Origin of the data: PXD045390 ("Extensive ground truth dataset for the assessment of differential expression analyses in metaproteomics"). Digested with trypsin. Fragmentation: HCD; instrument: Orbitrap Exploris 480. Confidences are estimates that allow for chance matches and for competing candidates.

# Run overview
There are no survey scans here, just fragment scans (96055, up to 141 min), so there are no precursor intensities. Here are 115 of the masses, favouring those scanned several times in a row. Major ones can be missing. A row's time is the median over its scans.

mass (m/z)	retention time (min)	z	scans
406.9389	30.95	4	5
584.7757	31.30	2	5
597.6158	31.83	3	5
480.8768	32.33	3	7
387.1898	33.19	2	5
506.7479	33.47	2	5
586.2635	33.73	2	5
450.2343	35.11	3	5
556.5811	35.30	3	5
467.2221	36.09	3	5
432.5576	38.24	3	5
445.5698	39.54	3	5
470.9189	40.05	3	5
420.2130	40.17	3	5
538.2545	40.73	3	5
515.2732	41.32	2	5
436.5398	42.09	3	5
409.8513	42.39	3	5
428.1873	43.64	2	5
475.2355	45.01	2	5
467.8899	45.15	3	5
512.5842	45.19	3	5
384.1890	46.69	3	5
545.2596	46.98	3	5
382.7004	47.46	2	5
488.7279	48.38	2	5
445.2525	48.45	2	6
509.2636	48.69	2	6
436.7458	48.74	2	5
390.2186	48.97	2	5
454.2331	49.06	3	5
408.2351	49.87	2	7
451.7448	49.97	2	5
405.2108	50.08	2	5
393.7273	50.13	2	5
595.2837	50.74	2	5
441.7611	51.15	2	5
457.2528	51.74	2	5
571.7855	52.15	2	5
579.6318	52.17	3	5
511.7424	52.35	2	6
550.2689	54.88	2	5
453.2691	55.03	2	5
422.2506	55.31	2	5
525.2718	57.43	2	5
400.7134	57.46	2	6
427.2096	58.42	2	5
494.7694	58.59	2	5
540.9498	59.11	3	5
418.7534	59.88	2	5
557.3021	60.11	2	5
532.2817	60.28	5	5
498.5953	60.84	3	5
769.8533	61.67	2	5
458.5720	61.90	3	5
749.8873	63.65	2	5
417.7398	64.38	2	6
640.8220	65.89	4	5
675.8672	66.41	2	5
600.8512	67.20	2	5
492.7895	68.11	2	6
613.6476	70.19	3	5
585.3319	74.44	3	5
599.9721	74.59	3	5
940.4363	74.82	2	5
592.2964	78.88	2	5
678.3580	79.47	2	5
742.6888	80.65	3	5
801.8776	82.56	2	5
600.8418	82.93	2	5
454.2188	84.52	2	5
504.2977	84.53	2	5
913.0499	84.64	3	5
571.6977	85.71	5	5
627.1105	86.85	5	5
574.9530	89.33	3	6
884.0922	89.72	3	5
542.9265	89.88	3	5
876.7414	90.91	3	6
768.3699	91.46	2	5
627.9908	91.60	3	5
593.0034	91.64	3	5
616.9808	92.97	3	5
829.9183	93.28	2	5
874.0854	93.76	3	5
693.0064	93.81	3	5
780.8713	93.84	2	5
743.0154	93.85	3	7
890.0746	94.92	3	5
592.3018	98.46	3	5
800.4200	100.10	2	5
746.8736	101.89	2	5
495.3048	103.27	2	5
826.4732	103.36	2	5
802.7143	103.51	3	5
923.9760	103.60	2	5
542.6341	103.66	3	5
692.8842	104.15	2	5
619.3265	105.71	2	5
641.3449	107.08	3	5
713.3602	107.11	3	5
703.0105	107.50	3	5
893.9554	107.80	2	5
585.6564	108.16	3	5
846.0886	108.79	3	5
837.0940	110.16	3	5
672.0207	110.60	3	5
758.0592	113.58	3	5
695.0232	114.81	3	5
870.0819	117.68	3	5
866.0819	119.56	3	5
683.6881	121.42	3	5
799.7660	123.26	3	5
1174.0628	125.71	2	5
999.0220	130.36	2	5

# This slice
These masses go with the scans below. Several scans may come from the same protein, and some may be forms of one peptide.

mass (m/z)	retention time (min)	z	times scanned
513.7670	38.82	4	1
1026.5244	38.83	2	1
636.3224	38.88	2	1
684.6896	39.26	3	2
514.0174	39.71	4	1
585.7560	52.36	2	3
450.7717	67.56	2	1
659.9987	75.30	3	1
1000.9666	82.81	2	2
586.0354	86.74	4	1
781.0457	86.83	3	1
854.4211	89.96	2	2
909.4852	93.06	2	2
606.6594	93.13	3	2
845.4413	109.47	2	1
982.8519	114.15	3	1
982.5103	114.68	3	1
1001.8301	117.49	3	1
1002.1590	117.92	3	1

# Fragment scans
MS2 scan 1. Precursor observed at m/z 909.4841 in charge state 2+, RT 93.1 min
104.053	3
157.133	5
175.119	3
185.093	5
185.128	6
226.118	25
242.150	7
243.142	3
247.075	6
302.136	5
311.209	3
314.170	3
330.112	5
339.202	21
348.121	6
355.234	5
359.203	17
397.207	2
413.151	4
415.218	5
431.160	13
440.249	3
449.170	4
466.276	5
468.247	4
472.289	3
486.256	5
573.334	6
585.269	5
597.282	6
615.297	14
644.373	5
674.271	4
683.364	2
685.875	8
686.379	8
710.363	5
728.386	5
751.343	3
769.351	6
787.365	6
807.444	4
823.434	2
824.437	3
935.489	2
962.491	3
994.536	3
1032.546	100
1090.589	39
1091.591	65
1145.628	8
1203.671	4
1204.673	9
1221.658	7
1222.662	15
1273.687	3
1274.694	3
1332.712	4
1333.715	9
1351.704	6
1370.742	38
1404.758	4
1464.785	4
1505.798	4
What it could be:
- ALETAEIPGIIEDYRK, probability 0.99
Protein: Glycerol trinitrate reductase (RL3432, Q1MDQ7, Rhizobium johnstonii)
What each peak is: y3 (466.276), y6 (823.434), y9 (1090.589), y10 (1203.671), y11 (1332.712), b2 (185.128), b3 (314.170), b4 (415.218), b5 (486.256), b6 (615.297), b7 (728.386), b4-H2O (397.207), b5-H2O (468.247), b6-H2O (597.282), a2 (157.133)

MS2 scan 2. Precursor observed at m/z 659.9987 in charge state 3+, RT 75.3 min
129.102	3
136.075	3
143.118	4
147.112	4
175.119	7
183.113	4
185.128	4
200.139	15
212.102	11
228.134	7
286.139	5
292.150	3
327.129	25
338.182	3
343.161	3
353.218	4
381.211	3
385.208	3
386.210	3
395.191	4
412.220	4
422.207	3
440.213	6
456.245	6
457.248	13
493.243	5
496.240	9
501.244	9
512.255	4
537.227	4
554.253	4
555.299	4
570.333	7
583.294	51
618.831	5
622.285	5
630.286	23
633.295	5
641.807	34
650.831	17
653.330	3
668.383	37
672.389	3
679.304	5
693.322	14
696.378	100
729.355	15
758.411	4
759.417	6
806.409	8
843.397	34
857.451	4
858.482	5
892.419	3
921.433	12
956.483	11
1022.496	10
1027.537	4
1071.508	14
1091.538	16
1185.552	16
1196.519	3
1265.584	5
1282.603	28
What it could be:
- NRSPGAIPNDLNVEYYR, probability 0.99
Protein: Glycerol trinitrate reductase (RL3432, Q1MDQ7, Rhizobium johnstonii)
What each peak is: y1 (175.119), y2 (338.182), y3 (501.244), y4 (630.286), y5 (729.355), y6 (843.397), y6++ (422.207), y7 (956.483), y8 (1071.508), y9 (1185.552), y10 (1282.603), y10++ (641.807), b5 (512.255), b6 (583.294), b6++ (292.150), b7 (696.378), b10 (1022.496), y10-NH3 (1265.584), y10-NH3++ (633.295), a6 (555.299), a7 (668.383), int. AI (185.128), int. PN (212.102), int. PND (327.129), int. NDL (343.161), int. IPND (440.213), int. LNVE (456.245), int. PNDLN (554.253), immonium Y (136.075)
Likely interfering peptide: QVGLDIAEAM[Oxidation]QK (2+), giving y1 (147.112), b2 (228.134), y4 (493.243), y5 (622.285), y6 (693.322), y7 (806.409), y8 (921.433), y10 (1091.538)

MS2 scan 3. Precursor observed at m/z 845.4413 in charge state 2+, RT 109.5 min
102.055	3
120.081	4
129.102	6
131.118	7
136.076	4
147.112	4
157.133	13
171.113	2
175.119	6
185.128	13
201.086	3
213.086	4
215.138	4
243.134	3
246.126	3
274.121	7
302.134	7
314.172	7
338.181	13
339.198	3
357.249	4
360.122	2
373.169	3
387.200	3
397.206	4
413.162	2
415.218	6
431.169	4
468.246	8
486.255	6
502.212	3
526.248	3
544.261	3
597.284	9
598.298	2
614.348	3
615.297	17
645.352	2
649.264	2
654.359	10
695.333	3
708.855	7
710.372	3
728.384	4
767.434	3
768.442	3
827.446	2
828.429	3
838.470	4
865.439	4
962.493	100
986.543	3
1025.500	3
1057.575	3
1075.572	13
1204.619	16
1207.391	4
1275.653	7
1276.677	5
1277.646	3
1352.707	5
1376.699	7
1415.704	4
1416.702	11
Compared with scan 1, the neutral mass is about 128.09 Da lighter. Shared peaks include that scan's b2, b3, b4, b5, b6 and b7. Shifted by that mass: scan 1's y3 to 338.181 (y2 here), y6 to 695.333 (y5 here), y9 to 962.493 (y8 here), y10 to 1075.572 (y9 here), y11 to 1204.619 (y10 here).
What it could be:
- ALETAEIPGIIEDYR, probability 0.99
Protein: Glycerol trinitrate reductase (RL3432, Q1MDQ7, Rhizobium johnstonii)
What each peak is: y1 (175.119), y2 (338.181), y5 (695.333), y7 (865.439), y8 (962.493), y9 (1075.572), y10 (1204.619), y11 (1275.653), y12 (1376.699), b2 (185.128), b3 (314.172), b4 (415.218), b5 (486.255), b6 (615.297), b7 (728.384), y9-H2O (1057.575), b4-H2O (397.206), b5-H2O (468.246), b6-H2O (597.284), b7-H2O (710.372), a2 (157.133), int. GI (171.113), int. AE (201.086), int. LE-CO (215.138), int. LE (243.134), int. ETA (302.134), immonium E (102.055), immonium Y (136.076)
Likely interfering peptide: LC[Carbamidomethyl]PDM[Oxidation]AFAIGPLPDR (2+), giving b2 (274.121), y3 (387.200), y6 (654.359), y7 (767.434), y13 (1415.704)

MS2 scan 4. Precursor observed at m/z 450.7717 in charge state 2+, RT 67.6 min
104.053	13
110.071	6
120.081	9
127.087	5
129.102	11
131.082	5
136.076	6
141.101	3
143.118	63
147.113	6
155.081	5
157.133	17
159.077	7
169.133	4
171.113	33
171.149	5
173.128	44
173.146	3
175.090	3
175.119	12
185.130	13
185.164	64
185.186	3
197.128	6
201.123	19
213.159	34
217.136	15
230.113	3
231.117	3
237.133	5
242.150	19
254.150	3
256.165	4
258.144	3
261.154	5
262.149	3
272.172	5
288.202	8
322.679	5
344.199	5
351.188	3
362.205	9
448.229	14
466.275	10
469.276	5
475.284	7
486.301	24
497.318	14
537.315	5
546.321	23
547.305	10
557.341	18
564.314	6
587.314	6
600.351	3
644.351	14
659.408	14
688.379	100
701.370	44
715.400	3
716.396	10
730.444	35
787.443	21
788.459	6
What it could be:
- IVMAPLTR, probability 0.80
Protein: Glycerol trinitrate reductase (RL3432, Q1MDQ7, Rhizobium johnstonii), if the peptide is right
What each peak is: y1 (175.119), y4 (486.301), y5 (557.341), y6 (688.379), y7 (787.443), b2 (213.159), b3 (344.199), y4-NH3 (469.276), a2 (185.164), immonium M (104.053)
Likely interfering peptide: GIALALTNK (2+), giving y1 (147.113), b2 (171.113), b3 (242.150), y2 (261.154), y3 (362.205), y4 (475.284), y5 (546.321), y6 (659.408), y7 (730.444)

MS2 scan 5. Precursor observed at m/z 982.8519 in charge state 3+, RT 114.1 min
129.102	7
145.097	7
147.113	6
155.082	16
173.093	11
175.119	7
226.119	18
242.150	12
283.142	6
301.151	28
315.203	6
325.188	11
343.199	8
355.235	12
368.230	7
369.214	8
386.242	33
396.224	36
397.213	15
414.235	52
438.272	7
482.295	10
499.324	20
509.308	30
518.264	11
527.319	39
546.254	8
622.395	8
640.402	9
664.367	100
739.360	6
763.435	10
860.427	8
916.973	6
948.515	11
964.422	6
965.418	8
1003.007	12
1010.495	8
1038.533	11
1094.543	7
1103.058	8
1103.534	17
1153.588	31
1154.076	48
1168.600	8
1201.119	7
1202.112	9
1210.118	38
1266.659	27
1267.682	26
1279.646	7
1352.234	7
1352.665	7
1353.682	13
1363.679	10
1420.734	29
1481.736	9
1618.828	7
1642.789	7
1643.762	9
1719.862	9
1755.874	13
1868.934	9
What it could be:
- ATAGLIITEATAITHQGQGYANVPGLYSK via the M+1 peak, probability 0.99
Protein: Glycerol trinitrate reductase (RL3432, Q1MDQ7, Rhizobium johnstonii)
What each peak is: y1 (147.113), y3 (397.213), y6 (664.367), y7 (763.435), y9 (948.515), y11 (1168.600), y13 (1353.682), y14 (1481.736), y16++ (860.427), y17++ (916.973), y19++ (1003.007), y20++ (1038.533), y21++ (1103.058), y23++ (1210.118), y24++ (1266.659), b2 (173.093), b4 (301.151), b5 (414.235), b6 (527.319), b7 (640.402), y1-H2O (129.102), y10-NH3 (1094.543), y23-H2O++ (1201.119), b2-H2O (155.082), b3-H2O (226.119), b4-H2O (283.142), b5-H2O (396.224), b6-H2O (509.308), b7-H2O (622.395), a2 (145.097), a5 (386.242), a6 (499.324), int. AGL (242.150), int. TAGL (343.199), int. AGLI (355.235), int. PGLYS (518.264)

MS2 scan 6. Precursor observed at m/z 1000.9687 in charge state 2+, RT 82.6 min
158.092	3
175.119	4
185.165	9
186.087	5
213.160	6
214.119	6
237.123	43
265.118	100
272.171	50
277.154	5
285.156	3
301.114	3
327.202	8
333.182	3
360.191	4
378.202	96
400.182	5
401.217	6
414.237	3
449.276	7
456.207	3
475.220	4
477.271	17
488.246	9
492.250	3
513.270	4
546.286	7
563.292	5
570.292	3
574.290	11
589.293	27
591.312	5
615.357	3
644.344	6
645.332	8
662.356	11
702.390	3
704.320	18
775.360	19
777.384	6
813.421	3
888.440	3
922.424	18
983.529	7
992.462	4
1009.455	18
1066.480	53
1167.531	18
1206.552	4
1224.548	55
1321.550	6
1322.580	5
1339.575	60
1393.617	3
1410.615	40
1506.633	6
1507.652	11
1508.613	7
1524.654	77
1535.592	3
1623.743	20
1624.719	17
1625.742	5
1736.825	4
What it could be:
- TYLVNADGTGSFADTSEPR, probability 0.99
Protein: Glycerol trinitrate reductase (RL3432, Q1MDQ7, Rhizobium johnstonii)
What each peak is: y1 (175.119), y2 (272.171), y3 (401.217), y4 (488.246), y5 (589.293), y6 (704.320), y7 (775.360), y8 (922.424), y9 (1009.455), y10 (1066.480), y11 (1167.531), y12 (1224.548), y13 (1339.575), y14 (1410.615), y15 (1524.654), y17 (1736.825), b2 (265.118), b3 (378.202), b4 (477.271), b5 (591.312), b6 (662.356), b7 (777.384), b10 (992.462), y1-NH3 (158.092), y15-H2O (1506.633), b3-H2O (360.191), b5-NH3 (574.290), b6-H2O (644.344), a2 (237.123), a4 (449.276), int. LV-CO (185.165), int. NA (186.087), int. LV (213.160), int. VN (214.119), int. YL (277.154), int. VNA (285.156), int. NAD (301.114), int. LVN (327.202), int. VNAD (400.182)

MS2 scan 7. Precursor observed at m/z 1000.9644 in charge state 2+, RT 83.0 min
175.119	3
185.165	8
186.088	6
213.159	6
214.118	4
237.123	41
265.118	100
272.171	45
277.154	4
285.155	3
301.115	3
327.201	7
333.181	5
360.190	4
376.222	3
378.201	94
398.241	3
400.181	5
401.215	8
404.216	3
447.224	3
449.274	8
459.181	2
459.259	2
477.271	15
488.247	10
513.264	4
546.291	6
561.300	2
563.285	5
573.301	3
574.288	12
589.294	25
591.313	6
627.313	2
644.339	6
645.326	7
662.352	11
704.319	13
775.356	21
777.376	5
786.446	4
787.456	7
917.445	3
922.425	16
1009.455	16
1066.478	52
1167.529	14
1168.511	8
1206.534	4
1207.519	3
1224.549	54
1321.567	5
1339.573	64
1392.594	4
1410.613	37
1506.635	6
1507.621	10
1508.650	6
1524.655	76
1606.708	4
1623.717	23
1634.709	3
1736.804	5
The same precursor as scan 6 and at about the same time. Recurring here: that scan's y9, y10, y11, y12, y13, y14, y15 and y17.
What it could be:
- TYLVNADGTGSFADTSEPR, probability 0.99
Protein: Glycerol trinitrate reductase (RL3432, Q1MDQ7, Rhizobium johnstonii)
What each peak is: y1 (175.119), y2 (272.171), y3 (401.215), y4 (488.247), y5 (589.294), y6 (704.319), y7 (775.356), y8 (922.425), y9 (1009.455), y10 (1066.478), y11 (1167.529), y12 (1224.549), y13 (1339.573), y14 (1410.613), y15 (1524.655), y16 (1623.717), y17 (1736.804), b2 (265.118), b3 (378.201), b4 (477.271), b5 (591.313), b6 (662.352), b7 (777.376), y12-H2O (1206.534), y12-NH3 (1207.519), y13-H2O (1321.567), y14-H2O (1392.594), y15-H2O (1506.635), y15-NH3 (1507.621), y16-NH3 (1606.708), b3-H2O (360.190), b4-H2O (459.259), b5-H2O (573.301), b5-NH3 (574.288), b6-H2O (644.339), b6-NH3 (645.326), a2 (237.123), a4 (449.274), int. LV-CO (185.165), int. NA (186.088), int. LV (213.159), int. VN (214.118), int. YL (277.154), int. VNA (285.155), int. NAD (301.115), int. LVN (327.201), int. YLV (376.222), int. LVNA (398.241), int. VNAD (400.181)

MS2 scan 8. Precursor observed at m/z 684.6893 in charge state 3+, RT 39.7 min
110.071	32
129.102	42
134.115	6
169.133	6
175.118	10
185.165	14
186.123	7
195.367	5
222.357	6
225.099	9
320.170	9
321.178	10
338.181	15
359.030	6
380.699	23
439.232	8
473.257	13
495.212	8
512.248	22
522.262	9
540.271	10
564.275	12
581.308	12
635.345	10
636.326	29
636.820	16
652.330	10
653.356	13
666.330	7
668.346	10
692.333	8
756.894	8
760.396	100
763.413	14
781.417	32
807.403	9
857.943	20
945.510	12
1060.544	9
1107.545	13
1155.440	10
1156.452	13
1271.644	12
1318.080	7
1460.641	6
What it could be:
- ISHTTLQPNDGKPVSSTNR, probability 0.99
Protein: Glycerol trinitrate reductase (RL3432, Q1MDQ7, Rhizobium johnstonii)
What each peak is: y1 (175.118), y5 (564.275), y7 (760.396), y7++ (380.699), y9 (945.510), y9++ (473.257), y10 (1060.544), y12 (1271.644), y12++ (636.326), y14++ (756.894), y15++ (807.403), y16++ (857.943), b3 (338.181), b4 (439.232), b5 (540.271), b6 (653.356), b7 (781.417), b10 (1107.545), b3-H2O (320.170), b5-H2O (522.262), b6-H2O (635.345), b7-H2O (763.413), int. GK (186.123), int. SH (225.099), int. PNDGK (512.248), immonium H (110.071)

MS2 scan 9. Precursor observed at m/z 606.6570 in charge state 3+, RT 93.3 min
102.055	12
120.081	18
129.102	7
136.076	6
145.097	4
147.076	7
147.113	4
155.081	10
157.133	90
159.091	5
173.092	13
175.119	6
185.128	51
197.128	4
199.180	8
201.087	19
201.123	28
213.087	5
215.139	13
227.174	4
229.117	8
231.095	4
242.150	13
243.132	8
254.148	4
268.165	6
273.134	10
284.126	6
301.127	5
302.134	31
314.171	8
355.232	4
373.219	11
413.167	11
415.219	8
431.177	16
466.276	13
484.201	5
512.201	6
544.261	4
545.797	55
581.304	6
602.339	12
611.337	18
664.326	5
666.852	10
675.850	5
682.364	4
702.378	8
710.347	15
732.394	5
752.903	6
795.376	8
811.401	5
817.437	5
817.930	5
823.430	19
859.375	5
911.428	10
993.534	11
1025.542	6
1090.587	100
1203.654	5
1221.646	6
The same neutral mass as scan 1, at another charge and at about the same time. Shared peaks include that scan's b2, b3, b4, y3, y6 and y9.
What it could be:
- ALETAEIPGIIEDYRK, probability 0.99
Protein: Glycerol trinitrate reductase (RL3432, Q1MDQ7, Rhizobium johnstonii)
What each peak is: y1 (147.113), y3 (466.276), y4 (581.304), y5 (710.347), y6 (823.430), y8 (993.534), y9 (1090.587), y9++ (545.797), y10++ (602.339), y12++ (702.378), y13++ (752.903), b2 (185.128), b3 (314.171), b4 (415.219), y1-H2O (129.102), a2 (157.133), int. TA-CO (145.097), int. PG (155.081), int. TA (173.092), int. II-CO (199.180), int. AE (201.087), int. ET-H2O (213.087), int. LE-CO (215.139), int. II (227.174), int. ET (231.095), int. LE (243.132), int. IPG (268.165), int. ETA-H2O (284.126), int. ETA (302.134), int. ETAE (431.177), immonium E (102.055), immonium Y (136.076)

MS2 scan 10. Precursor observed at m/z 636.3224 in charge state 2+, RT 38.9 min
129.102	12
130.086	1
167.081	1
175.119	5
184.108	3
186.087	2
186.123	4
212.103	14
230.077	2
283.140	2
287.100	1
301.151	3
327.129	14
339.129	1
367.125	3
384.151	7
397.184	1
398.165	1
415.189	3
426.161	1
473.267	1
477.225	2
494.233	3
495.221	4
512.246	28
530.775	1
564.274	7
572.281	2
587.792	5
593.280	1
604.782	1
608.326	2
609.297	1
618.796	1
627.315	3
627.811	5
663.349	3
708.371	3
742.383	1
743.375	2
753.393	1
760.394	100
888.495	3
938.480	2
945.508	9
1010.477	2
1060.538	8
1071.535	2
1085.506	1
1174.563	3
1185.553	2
Compared with scan 8, this peptide measures about 780.42 Da lighter. The peaks in common include that scan's y1, y5, y7, y9 and y10. Shifted by that mass: scan 8's b10 to 327.129 (b3 here).
What it could be:
- PNDGKPVSSTNR, probability 0.99
Protein: Glycerol trinitrate reductase (RL3432, Q1MDQ7, Rhizobium johnstonii)
What each peak is: y1 (175.119), y5 (564.274), y6 (663.349), y7 (760.394), y8 (888.495), y9 (945.508), y10 (1060.538), y10++ (530.775), y11 (1174.563), y11++ (587.792), b2 (212.103), b3 (327.129), b4 (384.151), b5 (512.246), b6 (609.297), b7 (708.371), y7-H2O (742.383), y7-NH3 (743.375), b4-NH3 (367.125), b5-H2O (494.233), b5-NH3 (495.221), a2 (184.108), parent-H2O++ (627.315), parent-NH3++ (627.811), int. GK (186.123), int. ND (230.077), int. NDG (287.100), int. DGK (301.151)

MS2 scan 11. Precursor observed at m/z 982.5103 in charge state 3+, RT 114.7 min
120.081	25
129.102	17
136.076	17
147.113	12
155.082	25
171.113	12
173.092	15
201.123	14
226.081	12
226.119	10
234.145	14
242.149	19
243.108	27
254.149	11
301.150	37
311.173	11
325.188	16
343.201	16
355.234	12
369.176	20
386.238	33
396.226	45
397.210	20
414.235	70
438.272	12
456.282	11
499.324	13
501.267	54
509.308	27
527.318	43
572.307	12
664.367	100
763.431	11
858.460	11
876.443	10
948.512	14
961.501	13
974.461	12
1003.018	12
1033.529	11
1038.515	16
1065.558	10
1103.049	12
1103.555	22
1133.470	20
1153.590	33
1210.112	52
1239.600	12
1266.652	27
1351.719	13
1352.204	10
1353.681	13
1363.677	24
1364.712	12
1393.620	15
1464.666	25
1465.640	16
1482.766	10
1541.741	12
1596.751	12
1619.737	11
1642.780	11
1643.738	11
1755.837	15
What it could be:
- ATAGLIITEATAITHQGQGYANVPGLYSK, probability 0.90
Protein: Glycerol trinitrate reductase (RL3432, Q1MDQ7, Rhizobium johnstonii)
What each peak is: y1 (147.113), y2 (234.145), y3 (397.210), y6 (664.367), y7 (763.431), y9 (948.512), y13 (1353.681), y19++ (1003.018), y20++ (1038.515), y21++ (1103.049), y22++ (1153.590), y23++ (1210.112), y24++ (1266.652), y26++ (1351.719), b2 (173.092), b4 (301.150), b5 (414.235), b6 (527.318), y1-H2O (129.102), b2-H2O (155.082), b3-H2O (226.119), b5-H2O (396.226), b6-H2O (509.308), a5 (386.238), a6 (499.324), int. GL (171.113), int. AGL (242.149), int. GQG (243.108), int. VPG (254.149), int. NVP (311.173), int. AGLI (355.234), immonium Y (136.076), y21++ isotope (1103.555)

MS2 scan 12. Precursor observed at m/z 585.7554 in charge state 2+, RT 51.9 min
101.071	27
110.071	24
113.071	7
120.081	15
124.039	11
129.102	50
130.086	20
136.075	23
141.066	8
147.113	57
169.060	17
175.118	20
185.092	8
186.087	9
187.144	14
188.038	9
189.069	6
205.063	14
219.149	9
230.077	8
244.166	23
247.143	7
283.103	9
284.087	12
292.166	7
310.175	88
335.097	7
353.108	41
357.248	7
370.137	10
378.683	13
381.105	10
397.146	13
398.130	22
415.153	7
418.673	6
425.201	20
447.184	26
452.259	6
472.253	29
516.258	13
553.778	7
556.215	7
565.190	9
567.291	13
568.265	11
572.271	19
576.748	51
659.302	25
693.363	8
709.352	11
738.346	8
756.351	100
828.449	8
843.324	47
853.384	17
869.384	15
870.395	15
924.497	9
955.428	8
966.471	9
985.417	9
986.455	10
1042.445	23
What it could be:
- QGDNPSFDYK, probability 0.99
Protein: Glycerol trinitrate reductase (RL3432, Q1MDQ7, Rhizobium johnstonii)
What each peak is: y1 (147.113), y2 (310.175), y3 (425.201), y4 (572.271), y5 (659.302), y6 (756.351), y6++ (378.683), y7 (870.395), y8 (985.417), y9 (1042.445), b2 (186.087), b4 (415.153), y1-H2O (129.102), y1-NH3 (130.086), y2-H2O (292.166), y6-H2O (738.346), b2-NH3 (169.060), b3-H2O (283.103), b3-NH3 (284.087), b4-H2O (397.146), b4-NH3 (398.130), b8-H2O (843.324), a1 (101.071), parent-H2O++ (576.748), int. PS (185.092), int. DN (230.077), int. PSFD (447.184), immonium F (120.081), immonium Y (136.075)

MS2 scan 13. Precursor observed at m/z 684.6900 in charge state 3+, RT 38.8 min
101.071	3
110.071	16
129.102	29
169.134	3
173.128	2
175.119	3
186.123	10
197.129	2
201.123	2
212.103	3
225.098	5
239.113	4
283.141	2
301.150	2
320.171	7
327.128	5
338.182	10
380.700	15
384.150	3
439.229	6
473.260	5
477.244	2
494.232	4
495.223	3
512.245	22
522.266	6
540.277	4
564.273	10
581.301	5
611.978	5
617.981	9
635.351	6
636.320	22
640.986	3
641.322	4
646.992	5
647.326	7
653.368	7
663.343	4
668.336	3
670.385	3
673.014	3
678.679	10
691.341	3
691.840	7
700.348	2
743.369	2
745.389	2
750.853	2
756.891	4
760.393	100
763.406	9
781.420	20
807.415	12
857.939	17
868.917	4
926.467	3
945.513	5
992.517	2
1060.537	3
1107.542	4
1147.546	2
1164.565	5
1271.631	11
The same precursor as scan 8. The peaks in common include that scan's y9, y9++, y10, y12, y12++, y14++, y15++ and y16++.
What it could be:
- ISHTTLQPNDGKPVSSTNR, probability 0.99
Protein: Glycerol trinitrate reductase (RL3432, Q1MDQ7, Rhizobium johnstonii)
What each peak is: y1 (175.119), y4 (477.244), y5 (564.273), y6 (663.343), y7 (760.393), y7++ (380.700), y9 (945.513), y9++ (473.260), y10 (1060.537), y12 (1271.631), y12++ (636.320), y13++ (700.348), y14++ (756.891), y15++ (807.415), y16++ (857.939), y17++ (926.467), y17+++ (617.981), y18+++ (646.992), b2 (201.123), b3 (338.182), b4 (439.229), b5 (540.277), b6 (653.368), b7 (781.420), b9 (992.517), b10 (1107.542), b11 (1164.565), y7-NH3 (743.369), y13-H2O++ (691.341), y13-NH3++ (691.840), b3-H2O (320.171), b5-H2O (522.266), b6-H2O (635.351), b7-H2O (763.406), b11-NH3 (1147.546), a2 (173.128), parent-H2O+++ (678.679), int. PV-CO (169.134), int. GK (186.123), int. PV (197.129), int. PN (212.103), int. SH (225.098), int. HT (239.113), int. DGK (301.150), int. PND (327.128), int. PNDG (384.150), int. PNDGK (512.245), immonium Q (101.071), immonium H (110.071), y18+++ isotope (647.326)

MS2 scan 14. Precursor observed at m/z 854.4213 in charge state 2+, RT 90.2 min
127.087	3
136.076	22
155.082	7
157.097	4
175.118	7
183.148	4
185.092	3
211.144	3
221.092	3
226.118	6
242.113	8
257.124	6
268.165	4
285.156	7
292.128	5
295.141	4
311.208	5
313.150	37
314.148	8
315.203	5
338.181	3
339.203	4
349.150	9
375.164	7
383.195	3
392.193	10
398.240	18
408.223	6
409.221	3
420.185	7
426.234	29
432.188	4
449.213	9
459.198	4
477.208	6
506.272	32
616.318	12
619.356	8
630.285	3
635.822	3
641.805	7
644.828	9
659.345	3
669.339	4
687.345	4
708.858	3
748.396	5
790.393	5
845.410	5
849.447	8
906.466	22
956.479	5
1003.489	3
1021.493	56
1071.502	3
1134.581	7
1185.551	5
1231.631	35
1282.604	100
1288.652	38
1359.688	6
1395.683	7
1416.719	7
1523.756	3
Against scan 2, the neutral mass is about 270.15 Da lighter. Shared peaks include scan 2's y1, y2, y4, y7, y8, y9, y10 and y10++. Shifted by that mass: scan 2's b5 to 242.113 (b3 here), b6 to 313.150 (b4 here), b7 to 426.234 (b5 here).
What it could be:
- SPGAIPNDLNVEYYR, probability 0.99
Protein: Glycerol trinitrate reductase (RL3432, Q1MDQ7, Rhizobium johnstonii)
What each peak is: y1 (175.118), y2 (338.181), y4 (630.285), y7 (956.479), y8 (1071.502), y9 (1185.551), y10 (1282.604), y10++ (641.805), y11 (1395.683), y13 (1523.756), b2 (185.092), b3 (242.113), b4 (313.150), b5 (426.234), b4-H2O (295.141), b5-H2O (408.223), a2 (157.097), a4 (285.156), a5 (398.240), parent-H2O++ (845.410), int. PGA (226.118), int. PGAI (339.203), immonium Y (136.076)

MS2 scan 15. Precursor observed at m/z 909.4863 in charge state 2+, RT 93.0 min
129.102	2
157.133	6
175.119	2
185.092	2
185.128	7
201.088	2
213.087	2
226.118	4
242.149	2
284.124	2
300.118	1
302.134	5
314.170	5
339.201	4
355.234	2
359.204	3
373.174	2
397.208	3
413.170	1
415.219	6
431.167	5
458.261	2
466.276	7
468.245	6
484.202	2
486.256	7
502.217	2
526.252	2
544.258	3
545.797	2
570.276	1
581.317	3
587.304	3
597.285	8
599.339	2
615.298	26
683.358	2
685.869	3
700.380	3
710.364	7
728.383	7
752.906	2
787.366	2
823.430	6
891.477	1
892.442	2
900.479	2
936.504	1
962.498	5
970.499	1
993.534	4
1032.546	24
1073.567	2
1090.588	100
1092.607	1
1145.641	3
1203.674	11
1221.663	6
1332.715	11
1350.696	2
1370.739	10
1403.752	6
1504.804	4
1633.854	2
The same precursor as scan 1 and at about the same time. The peaks in common include that scan's b5, b6, b7, y3, y6, y9, y10 and y11.
What it could be:
- ALETAEIPGIIEDYRK, probability 0.99
Protein: Glycerol trinitrate reductase (RL3432, Q1MDQ7, Rhizobium johnstonii)
What each peak is: y3 (466.276), y6 (823.430), y8 (993.534), y9 (1090.588), y9++ (545.797), y10 (1203.674), y11 (1332.715), y12 (1403.752), y13 (1504.804), y13++ (752.906), y14 (1633.854), b2 (185.128), b3 (314.170), b4 (415.219), b5 (486.256), b6 (615.298), b7 (728.383), y1-H2O (129.102), y9-NH3 (1073.567), b4-H2O (397.208), b5-H2O (468.245), b6-H2O (597.285), b7-H2O (710.364), a2 (157.133), a5 (458.261), a6 (587.304), parent-H2O++ (900.479), int. AE (201.088), int. ETA-H2O (284.124), int. ETA (302.134)

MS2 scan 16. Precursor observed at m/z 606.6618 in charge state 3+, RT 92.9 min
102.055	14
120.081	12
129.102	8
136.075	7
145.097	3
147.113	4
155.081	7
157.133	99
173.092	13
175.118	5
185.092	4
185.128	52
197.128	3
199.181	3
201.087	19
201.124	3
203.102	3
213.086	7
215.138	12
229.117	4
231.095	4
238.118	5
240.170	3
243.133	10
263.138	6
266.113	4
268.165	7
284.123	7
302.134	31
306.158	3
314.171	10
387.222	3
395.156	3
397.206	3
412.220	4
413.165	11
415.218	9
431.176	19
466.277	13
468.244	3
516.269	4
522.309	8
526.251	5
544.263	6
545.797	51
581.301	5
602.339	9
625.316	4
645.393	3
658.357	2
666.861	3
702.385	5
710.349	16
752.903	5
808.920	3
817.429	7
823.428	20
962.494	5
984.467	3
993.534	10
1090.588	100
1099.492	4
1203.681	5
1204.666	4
The same neutral mass as scan 15, at another charge and at about the same time. Shared peaks include that scan's b4, y3, y6, y8, y9, y9++, y10 and y13++.
What it could be:
- ALETAEIPGIIEDYRK, probability 0.99
Protein: Glycerol trinitrate reductase (RL3432, Q1MDQ7, Rhizobium johnstonii)
What each peak is: y1 (147.113), y3 (466.277), y4 (581.301), y5 (710.349), y6 (823.428), y6++ (412.220), y8 (993.534), y9 (1090.588), y9++ (545.797), y10 (1203.681), y10++ (602.339), y11++ (666.861), y12++ (702.385), y13++ (752.903), y14++ (817.429), b2 (185.128), b3 (314.171), b4 (415.218), y1-H2O (129.102), b4-H2O (397.206), b5-H2O (468.244), a2 (157.133), a4 (387.222), int. TA-CO (145.097), int. PG (155.081), int. TA (173.092), int. AE (201.087), int. ET-CO (203.102), int. ET-H2O (213.086), int. LE-CO (215.138), int. ET (231.095), int. LE (243.133), int. IPG (268.165), int. ETA-H2O (284.123), int. ETA (302.134), int. ETAE (431.176), int. PGIIED (625.316), immonium E (102.055), immonium Y (136.075)

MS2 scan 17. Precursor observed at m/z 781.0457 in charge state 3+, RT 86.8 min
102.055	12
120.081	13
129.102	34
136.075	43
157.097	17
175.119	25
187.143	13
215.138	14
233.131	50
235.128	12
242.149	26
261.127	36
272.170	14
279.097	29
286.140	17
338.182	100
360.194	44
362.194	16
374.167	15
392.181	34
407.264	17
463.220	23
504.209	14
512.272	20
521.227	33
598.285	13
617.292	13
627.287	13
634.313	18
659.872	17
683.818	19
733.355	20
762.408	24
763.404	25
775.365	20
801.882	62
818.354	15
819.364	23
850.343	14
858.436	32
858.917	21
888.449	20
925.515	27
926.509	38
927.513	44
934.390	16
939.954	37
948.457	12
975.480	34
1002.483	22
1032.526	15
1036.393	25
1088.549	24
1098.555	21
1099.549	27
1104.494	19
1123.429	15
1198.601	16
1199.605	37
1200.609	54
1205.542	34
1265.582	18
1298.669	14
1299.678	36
What it could be:
- YDLAYIHVIEGQTGGDRDYR, probability 0.99
Protein: Glycerol trinitrate reductase (RL3432, Q1MDQ7, Rhizobium johnstonii)
What each peak is: y1 (175.119), y2 (338.182), y11++ (627.287), y12++ (683.818), y13++ (733.355), y14++ (801.882), y15++ (858.436), y16++ (939.954), b2 (279.097), b3 (392.181), b4 (463.220), b8 (975.480), b18++ (1002.483), b3-H2O (374.167), b10-H2O (1199.605), parent-NH3+++ (775.365), immonium E (102.055), immonium Y (136.075), b10-H2O isotope (1200.609)

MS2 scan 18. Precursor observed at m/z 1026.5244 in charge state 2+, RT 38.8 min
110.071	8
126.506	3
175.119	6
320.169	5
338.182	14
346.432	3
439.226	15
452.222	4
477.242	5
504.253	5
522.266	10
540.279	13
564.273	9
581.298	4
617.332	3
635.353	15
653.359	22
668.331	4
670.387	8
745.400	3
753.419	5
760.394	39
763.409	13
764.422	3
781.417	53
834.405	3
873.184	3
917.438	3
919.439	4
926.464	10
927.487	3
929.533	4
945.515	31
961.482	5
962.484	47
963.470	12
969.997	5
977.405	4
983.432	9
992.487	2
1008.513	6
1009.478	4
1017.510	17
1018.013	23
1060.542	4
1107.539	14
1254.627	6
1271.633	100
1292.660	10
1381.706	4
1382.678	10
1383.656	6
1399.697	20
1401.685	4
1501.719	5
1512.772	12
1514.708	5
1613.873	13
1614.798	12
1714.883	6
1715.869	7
Same neutral mass as scan 8, in a different charge state. Shared peaks include scan 8's b7, b10, y1, y5, y7, y9, y10 and y12.
What it could be:
- ISHTTLQPNDGKPVSSTNR, probability 0.99
Protein: Glycerol trinitrate reductase (RL3432, Q1MDQ7, Rhizobium johnstonii)
What each peak is: y1 (175.119), y4 (477.242), y5 (564.273), y7 (760.394), y9 (945.515), y10 (1060.542), y12 (1271.633), y13 (1399.697), y14 (1512.772), y16 (1714.883), y17++ (926.464), y18++ (969.997), b3 (338.182), b4 (439.226), b5 (540.279), b6 (653.359), b7 (781.417), b10 (1107.539), b12 (1292.660), y9-H2O (927.487), y12-NH3 (1254.627), y13-H2O (1381.706), y13-NH3 (1382.678), y18-NH3++ (961.482), b3-H2O (320.169), b5-H2O (522.266), b6-H2O (635.353), b7-H2O (763.409), parent-H2O++ (1017.510), parent-NH3++ (1018.013), immonium H (110.071)

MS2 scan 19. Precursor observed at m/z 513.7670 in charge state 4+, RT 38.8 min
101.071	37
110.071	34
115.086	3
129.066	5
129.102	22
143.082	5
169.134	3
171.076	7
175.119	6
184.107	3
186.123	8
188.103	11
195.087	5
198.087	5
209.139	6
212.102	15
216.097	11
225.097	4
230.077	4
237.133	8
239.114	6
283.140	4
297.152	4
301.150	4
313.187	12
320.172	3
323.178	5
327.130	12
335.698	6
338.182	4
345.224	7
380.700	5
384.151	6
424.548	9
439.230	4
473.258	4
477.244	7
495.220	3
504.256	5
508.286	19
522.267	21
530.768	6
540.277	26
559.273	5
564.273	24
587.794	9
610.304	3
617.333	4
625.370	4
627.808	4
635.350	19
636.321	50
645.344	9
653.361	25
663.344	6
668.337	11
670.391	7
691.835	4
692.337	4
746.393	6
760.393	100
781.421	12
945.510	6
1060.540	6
Same neutral mass as scan 18, at another charge and at about the same time. Shared peaks include that scan's b6, b7, y1, y4, y5, y7, y9 and y10.
What it could be:
- ISHTTLQPNDGKPVSSTNR, probability 0.99
Protein: Glycerol trinitrate reductase (RL3432, Q1MDQ7, Rhizobium johnstonii)
What each peak is: y1 (175.119), y4 (477.244), y5 (564.273), y6 (663.344), y7 (760.393), y7++ (380.700), y9 (945.510), y9++ (473.258), y10 (1060.540), y10++ (530.768), y11++ (587.794), y12++ (636.321), y12+++ (424.548), b3 (338.182), b4 (439.230), b5 (540.277), b6 (653.361), b7 (781.421), y12-NH3++ (627.808), y13-NH3++ (691.835), b3-H2O (320.172), b5-H2O (522.267), b6-H2O (635.350), a6 (625.370), int. PN-CO (184.107), int. GK (186.123), int. PN (212.102), int. SH (225.097), int. ND (230.077), int. HT (239.114), int. DGK (301.150), int. PND (327.130), int. PNDG (384.151), immonium Q (101.071), immonium H (110.071), y13-NH3++ isotope (692.337)
Likely interfering peptide: NTVHVGHSTGGGEATHYVAR (4+), giving b2 (216.097), y3 (345.224), y4 (508.286), y5 (645.344), y6 (746.393)

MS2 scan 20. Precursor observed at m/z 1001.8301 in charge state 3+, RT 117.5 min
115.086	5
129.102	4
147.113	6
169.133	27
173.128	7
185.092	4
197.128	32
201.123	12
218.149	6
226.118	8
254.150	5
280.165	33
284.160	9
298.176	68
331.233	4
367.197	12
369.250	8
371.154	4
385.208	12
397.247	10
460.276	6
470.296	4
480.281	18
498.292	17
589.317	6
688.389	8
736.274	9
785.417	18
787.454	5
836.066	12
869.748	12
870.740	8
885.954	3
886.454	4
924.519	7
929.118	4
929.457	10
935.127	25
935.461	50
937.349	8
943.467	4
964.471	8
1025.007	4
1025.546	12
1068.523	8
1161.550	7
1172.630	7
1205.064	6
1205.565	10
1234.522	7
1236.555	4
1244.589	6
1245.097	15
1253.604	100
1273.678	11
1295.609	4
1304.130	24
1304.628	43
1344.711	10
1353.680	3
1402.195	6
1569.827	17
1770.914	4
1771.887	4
What it could be:
- ISPVTPSGESYDSNPQATFTHVVEELAK, probability 0.99
Protein: Glycerol trinitrate reductase (RL3432, Q1MDQ7, Rhizobium johnstonii)
What each peak is: y1 (147.113), y2 (218.149), y3 (331.233), y4 (460.276), y5 (589.317), y6 (688.389), y7 (787.454), y8 (924.519), y10 (1172.630), y11 (1273.678), y12 (1344.711), y14 (1569.827), y14++ (785.417), y16 (1770.914), y16++ (885.954), y17++ (943.467), y18++ (1025.007), y19++ (1068.523), y21++ (1161.550), y22++ (1205.064), y23++ (1253.604), y24++ (1304.130), b2 (201.123), b3 (298.176), b4 (397.247), b5 (498.292), y1-H2O (129.102), y23-H2O++ (1244.589), y24-NH3++ (1295.609), b3-H2O (280.165), b5-H2O (480.281), a2 (173.128), a4 (369.250), a5 (470.296), int. PV-CO (169.133), int. SP (185.092), int. PV (197.128), int. PQ (226.118), int. SPV (284.160), int. PSGE (371.154), int. SPVT (385.208), y16++ isotope (886.454), y22++ isotope (1205.565), y23-H2O++ isotope (1245.097), y24++ isotope (1304.628)

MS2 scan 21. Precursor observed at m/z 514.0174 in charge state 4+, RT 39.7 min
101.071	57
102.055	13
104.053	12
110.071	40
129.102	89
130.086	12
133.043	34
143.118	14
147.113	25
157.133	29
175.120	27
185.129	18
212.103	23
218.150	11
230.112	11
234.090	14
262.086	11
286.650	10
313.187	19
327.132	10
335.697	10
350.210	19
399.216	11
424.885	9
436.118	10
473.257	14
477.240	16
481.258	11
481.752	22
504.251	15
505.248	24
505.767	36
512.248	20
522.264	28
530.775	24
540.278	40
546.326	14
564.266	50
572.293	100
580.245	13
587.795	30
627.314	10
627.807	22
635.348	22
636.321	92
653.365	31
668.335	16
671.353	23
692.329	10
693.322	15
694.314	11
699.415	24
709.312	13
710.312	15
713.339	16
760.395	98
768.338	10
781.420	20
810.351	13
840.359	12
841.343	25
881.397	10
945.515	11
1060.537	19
What it could be:
- ISHTTLQPNDGKPVSSTNR via the M+1 peak, probability 0.99
Protein: Glycerol trinitrate reductase (RL3432, Q1MDQ7, Rhizobium johnstonii)
What each peak is: y1 (175.120), y4 (477.240), y5 (564.266), y7 (760.395), y9 (945.515), y9++ (473.257), y10 (1060.537), y10++ (530.775), y11++ (587.795), y12++ (636.321), y16+++ (572.293), b5 (540.278), b6 (653.365), b7 (781.420), y12-H2O++ (627.314), y12-NH3++ (627.807), b5-H2O (522.264), b6-H2O (635.348), int. PN (212.103), int. PND (327.132), int. PNDGK (512.248), immonium Q (101.071), immonium H (110.071)

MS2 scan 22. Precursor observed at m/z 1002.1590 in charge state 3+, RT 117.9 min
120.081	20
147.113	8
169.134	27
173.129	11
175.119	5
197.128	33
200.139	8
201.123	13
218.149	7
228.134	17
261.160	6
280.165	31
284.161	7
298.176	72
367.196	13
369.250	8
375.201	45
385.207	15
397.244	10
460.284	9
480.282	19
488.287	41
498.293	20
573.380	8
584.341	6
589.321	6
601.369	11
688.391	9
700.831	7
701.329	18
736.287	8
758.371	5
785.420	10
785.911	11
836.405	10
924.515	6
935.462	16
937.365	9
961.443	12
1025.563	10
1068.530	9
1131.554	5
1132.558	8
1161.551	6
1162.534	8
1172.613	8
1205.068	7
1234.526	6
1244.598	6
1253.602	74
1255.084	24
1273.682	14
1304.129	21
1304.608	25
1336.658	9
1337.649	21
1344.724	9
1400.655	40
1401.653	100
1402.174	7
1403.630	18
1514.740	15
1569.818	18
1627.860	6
What it could be:
- ISPVTPSGESYDSNPQATFTHVVEELAK via the M+1 peak, probability 0.99
Protein: Glycerol trinitrate reductase (RL3432, Q1MDQ7, Rhizobium johnstonii)
What each peak is: y1 (147.113), y2 (218.149), y4 (460.284), y5 (589.321), y6 (688.391), y8 (924.515), y9 (1025.563), y10 (1172.613), y11 (1273.682), y12 (1344.724), y14 (1569.818), y14++ (785.420), y19++ (1068.530), y21++ (1161.551), y22++ (1205.068), y23++ (1253.602), y24++ (1304.129), y26++ (1402.174), b2 (201.123), b3 (298.176), b4 (397.244), b5 (498.293), y2-H2O (200.139), y23-H2O++ (1244.598), b3-H2O (280.165), b5-H2O (480.282), a2 (173.129), a4 (369.250), int. PV-CO (169.134), int. PV (197.128), int. SPV (284.161), int. SPVT (385.207), immonium F (120.081)

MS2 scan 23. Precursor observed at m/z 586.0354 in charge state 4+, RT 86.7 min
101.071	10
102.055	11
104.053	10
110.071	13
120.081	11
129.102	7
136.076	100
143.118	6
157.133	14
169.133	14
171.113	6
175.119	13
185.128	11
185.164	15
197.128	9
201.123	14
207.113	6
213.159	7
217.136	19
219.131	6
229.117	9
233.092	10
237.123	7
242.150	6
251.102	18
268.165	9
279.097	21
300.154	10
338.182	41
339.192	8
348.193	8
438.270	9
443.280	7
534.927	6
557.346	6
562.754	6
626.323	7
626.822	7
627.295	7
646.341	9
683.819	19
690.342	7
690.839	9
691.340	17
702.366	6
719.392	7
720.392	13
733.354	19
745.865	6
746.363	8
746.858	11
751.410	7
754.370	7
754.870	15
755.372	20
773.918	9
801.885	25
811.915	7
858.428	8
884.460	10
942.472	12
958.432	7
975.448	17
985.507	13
Same neutral mass as scan 17, at another charge and at about the same time. Recurring here: that scan's b2, y1, y2, y12++, y13++, y14++ and y15++.
What it could be:
- YDLAYIHVIEGQTGGDRDYR, probability 0.90
Protein: Glycerol trinitrate reductase (RL3432, Q1MDQ7, Rhizobium johnstonii)
What each peak is: y1 (175.119), y2 (338.182), y10++ (562.754), y12++ (683.819), y13++ (733.354), y14++ (801.885), y14+++ (534.927), y15++ (858.428), b2 (279.097), a2 (251.102), int. DLA (300.154), int. LAY (348.193), immonium Q (101.071), immonium E (102.055), immonium H (110.071), immonium Y (136.076)

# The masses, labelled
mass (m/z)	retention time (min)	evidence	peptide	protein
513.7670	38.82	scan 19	ISHTTLQPNDGKPVSSTNR	Glycerol trinitrate reductase (Q1MDQ7)
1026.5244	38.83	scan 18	ISHTTLQPNDGKPVSSTNR	Glycerol trinitrate reductase (Q1MDQ7)
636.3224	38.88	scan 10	PNDGKPVSSTNR	Glycerol trinitrate reductase (Q1MDQ7)
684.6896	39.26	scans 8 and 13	ISHTTLQPNDGKPVSSTNR	Glycerol trinitrate reductase (Q1MDQ7)
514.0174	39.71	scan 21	ISHTTLQPNDGKPVSSTNR via the M+1 peak	Glycerol trinitrate reductase (Q1MDQ7)
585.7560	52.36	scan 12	QGDNPSFDYK	Glycerol trinitrate reductase (Q1MDQ7)
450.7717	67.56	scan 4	IVMAPLTR (uncertain)	Glycerol trinitrate reductase (Q1MDQ7), if the peptide is right
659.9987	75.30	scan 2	NRSPGAIPNDLNVEYYR	Glycerol trinitrate reductase (Q1MDQ7)
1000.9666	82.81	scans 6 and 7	TYLVNADGTGSFADTSEPR	Glycerol trinitrate reductase (Q1MDQ7)
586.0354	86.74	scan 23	YDLAYIHVIEGQTGGDRDYR	Glycerol trinitrate reductase (Q1MDQ7)
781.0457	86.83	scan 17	YDLAYIHVIEGQTGGDRDYR	Glycerol trinitrate reductase (Q1MDQ7)
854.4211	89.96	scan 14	SPGAIPNDLNVEYYR	Glycerol trinitrate reductase (Q1MDQ7)
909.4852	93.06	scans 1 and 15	ALETAEIPGIIEDYRK	Glycerol trinitrate reductase (Q1MDQ7)
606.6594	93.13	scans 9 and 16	ALETAEIPGIIEDYRK	Glycerol trinitrate reductase (Q1MDQ7)
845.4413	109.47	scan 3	ALETAEIPGIIEDYR	Glycerol trinitrate reductase (Q1MDQ7)
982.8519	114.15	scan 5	ATAGLIITEATAITHQGQGYANVPGLYSK via the M+1 peak	Glycerol trinitrate reductase (Q1MDQ7)
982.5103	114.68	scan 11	ATAGLIITEATAITHQGQGYANVPGLYSK	Glycerol trinitrate reductase (Q1MDQ7)
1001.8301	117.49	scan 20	ISPVTPSGESYDSNPQATFTHVVEELAK	Glycerol trinitrate reductase (Q1MDQ7)
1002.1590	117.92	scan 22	ISPVTPSGESYDSNPQATFTHVVEELAK via the M+1 peak	Glycerol trinitrate reductase (Q1MDQ7)

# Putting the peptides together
- Scans 1, 2, 3, 5, 6, 7, 8, 9, 10, 11, 12, 13, 14, 15, 16, 17, 18, 19, 20, 21, 22 and 23: 11 peptides of Glycerol trinitrate reductase (RL3432, Q1MDQ7, Rhizobium johnstonii). These scans cover residues 27-43, 46-74, 104-122, 128-162 and 231-288 of its 374 residues. Scan 4 may belong here too.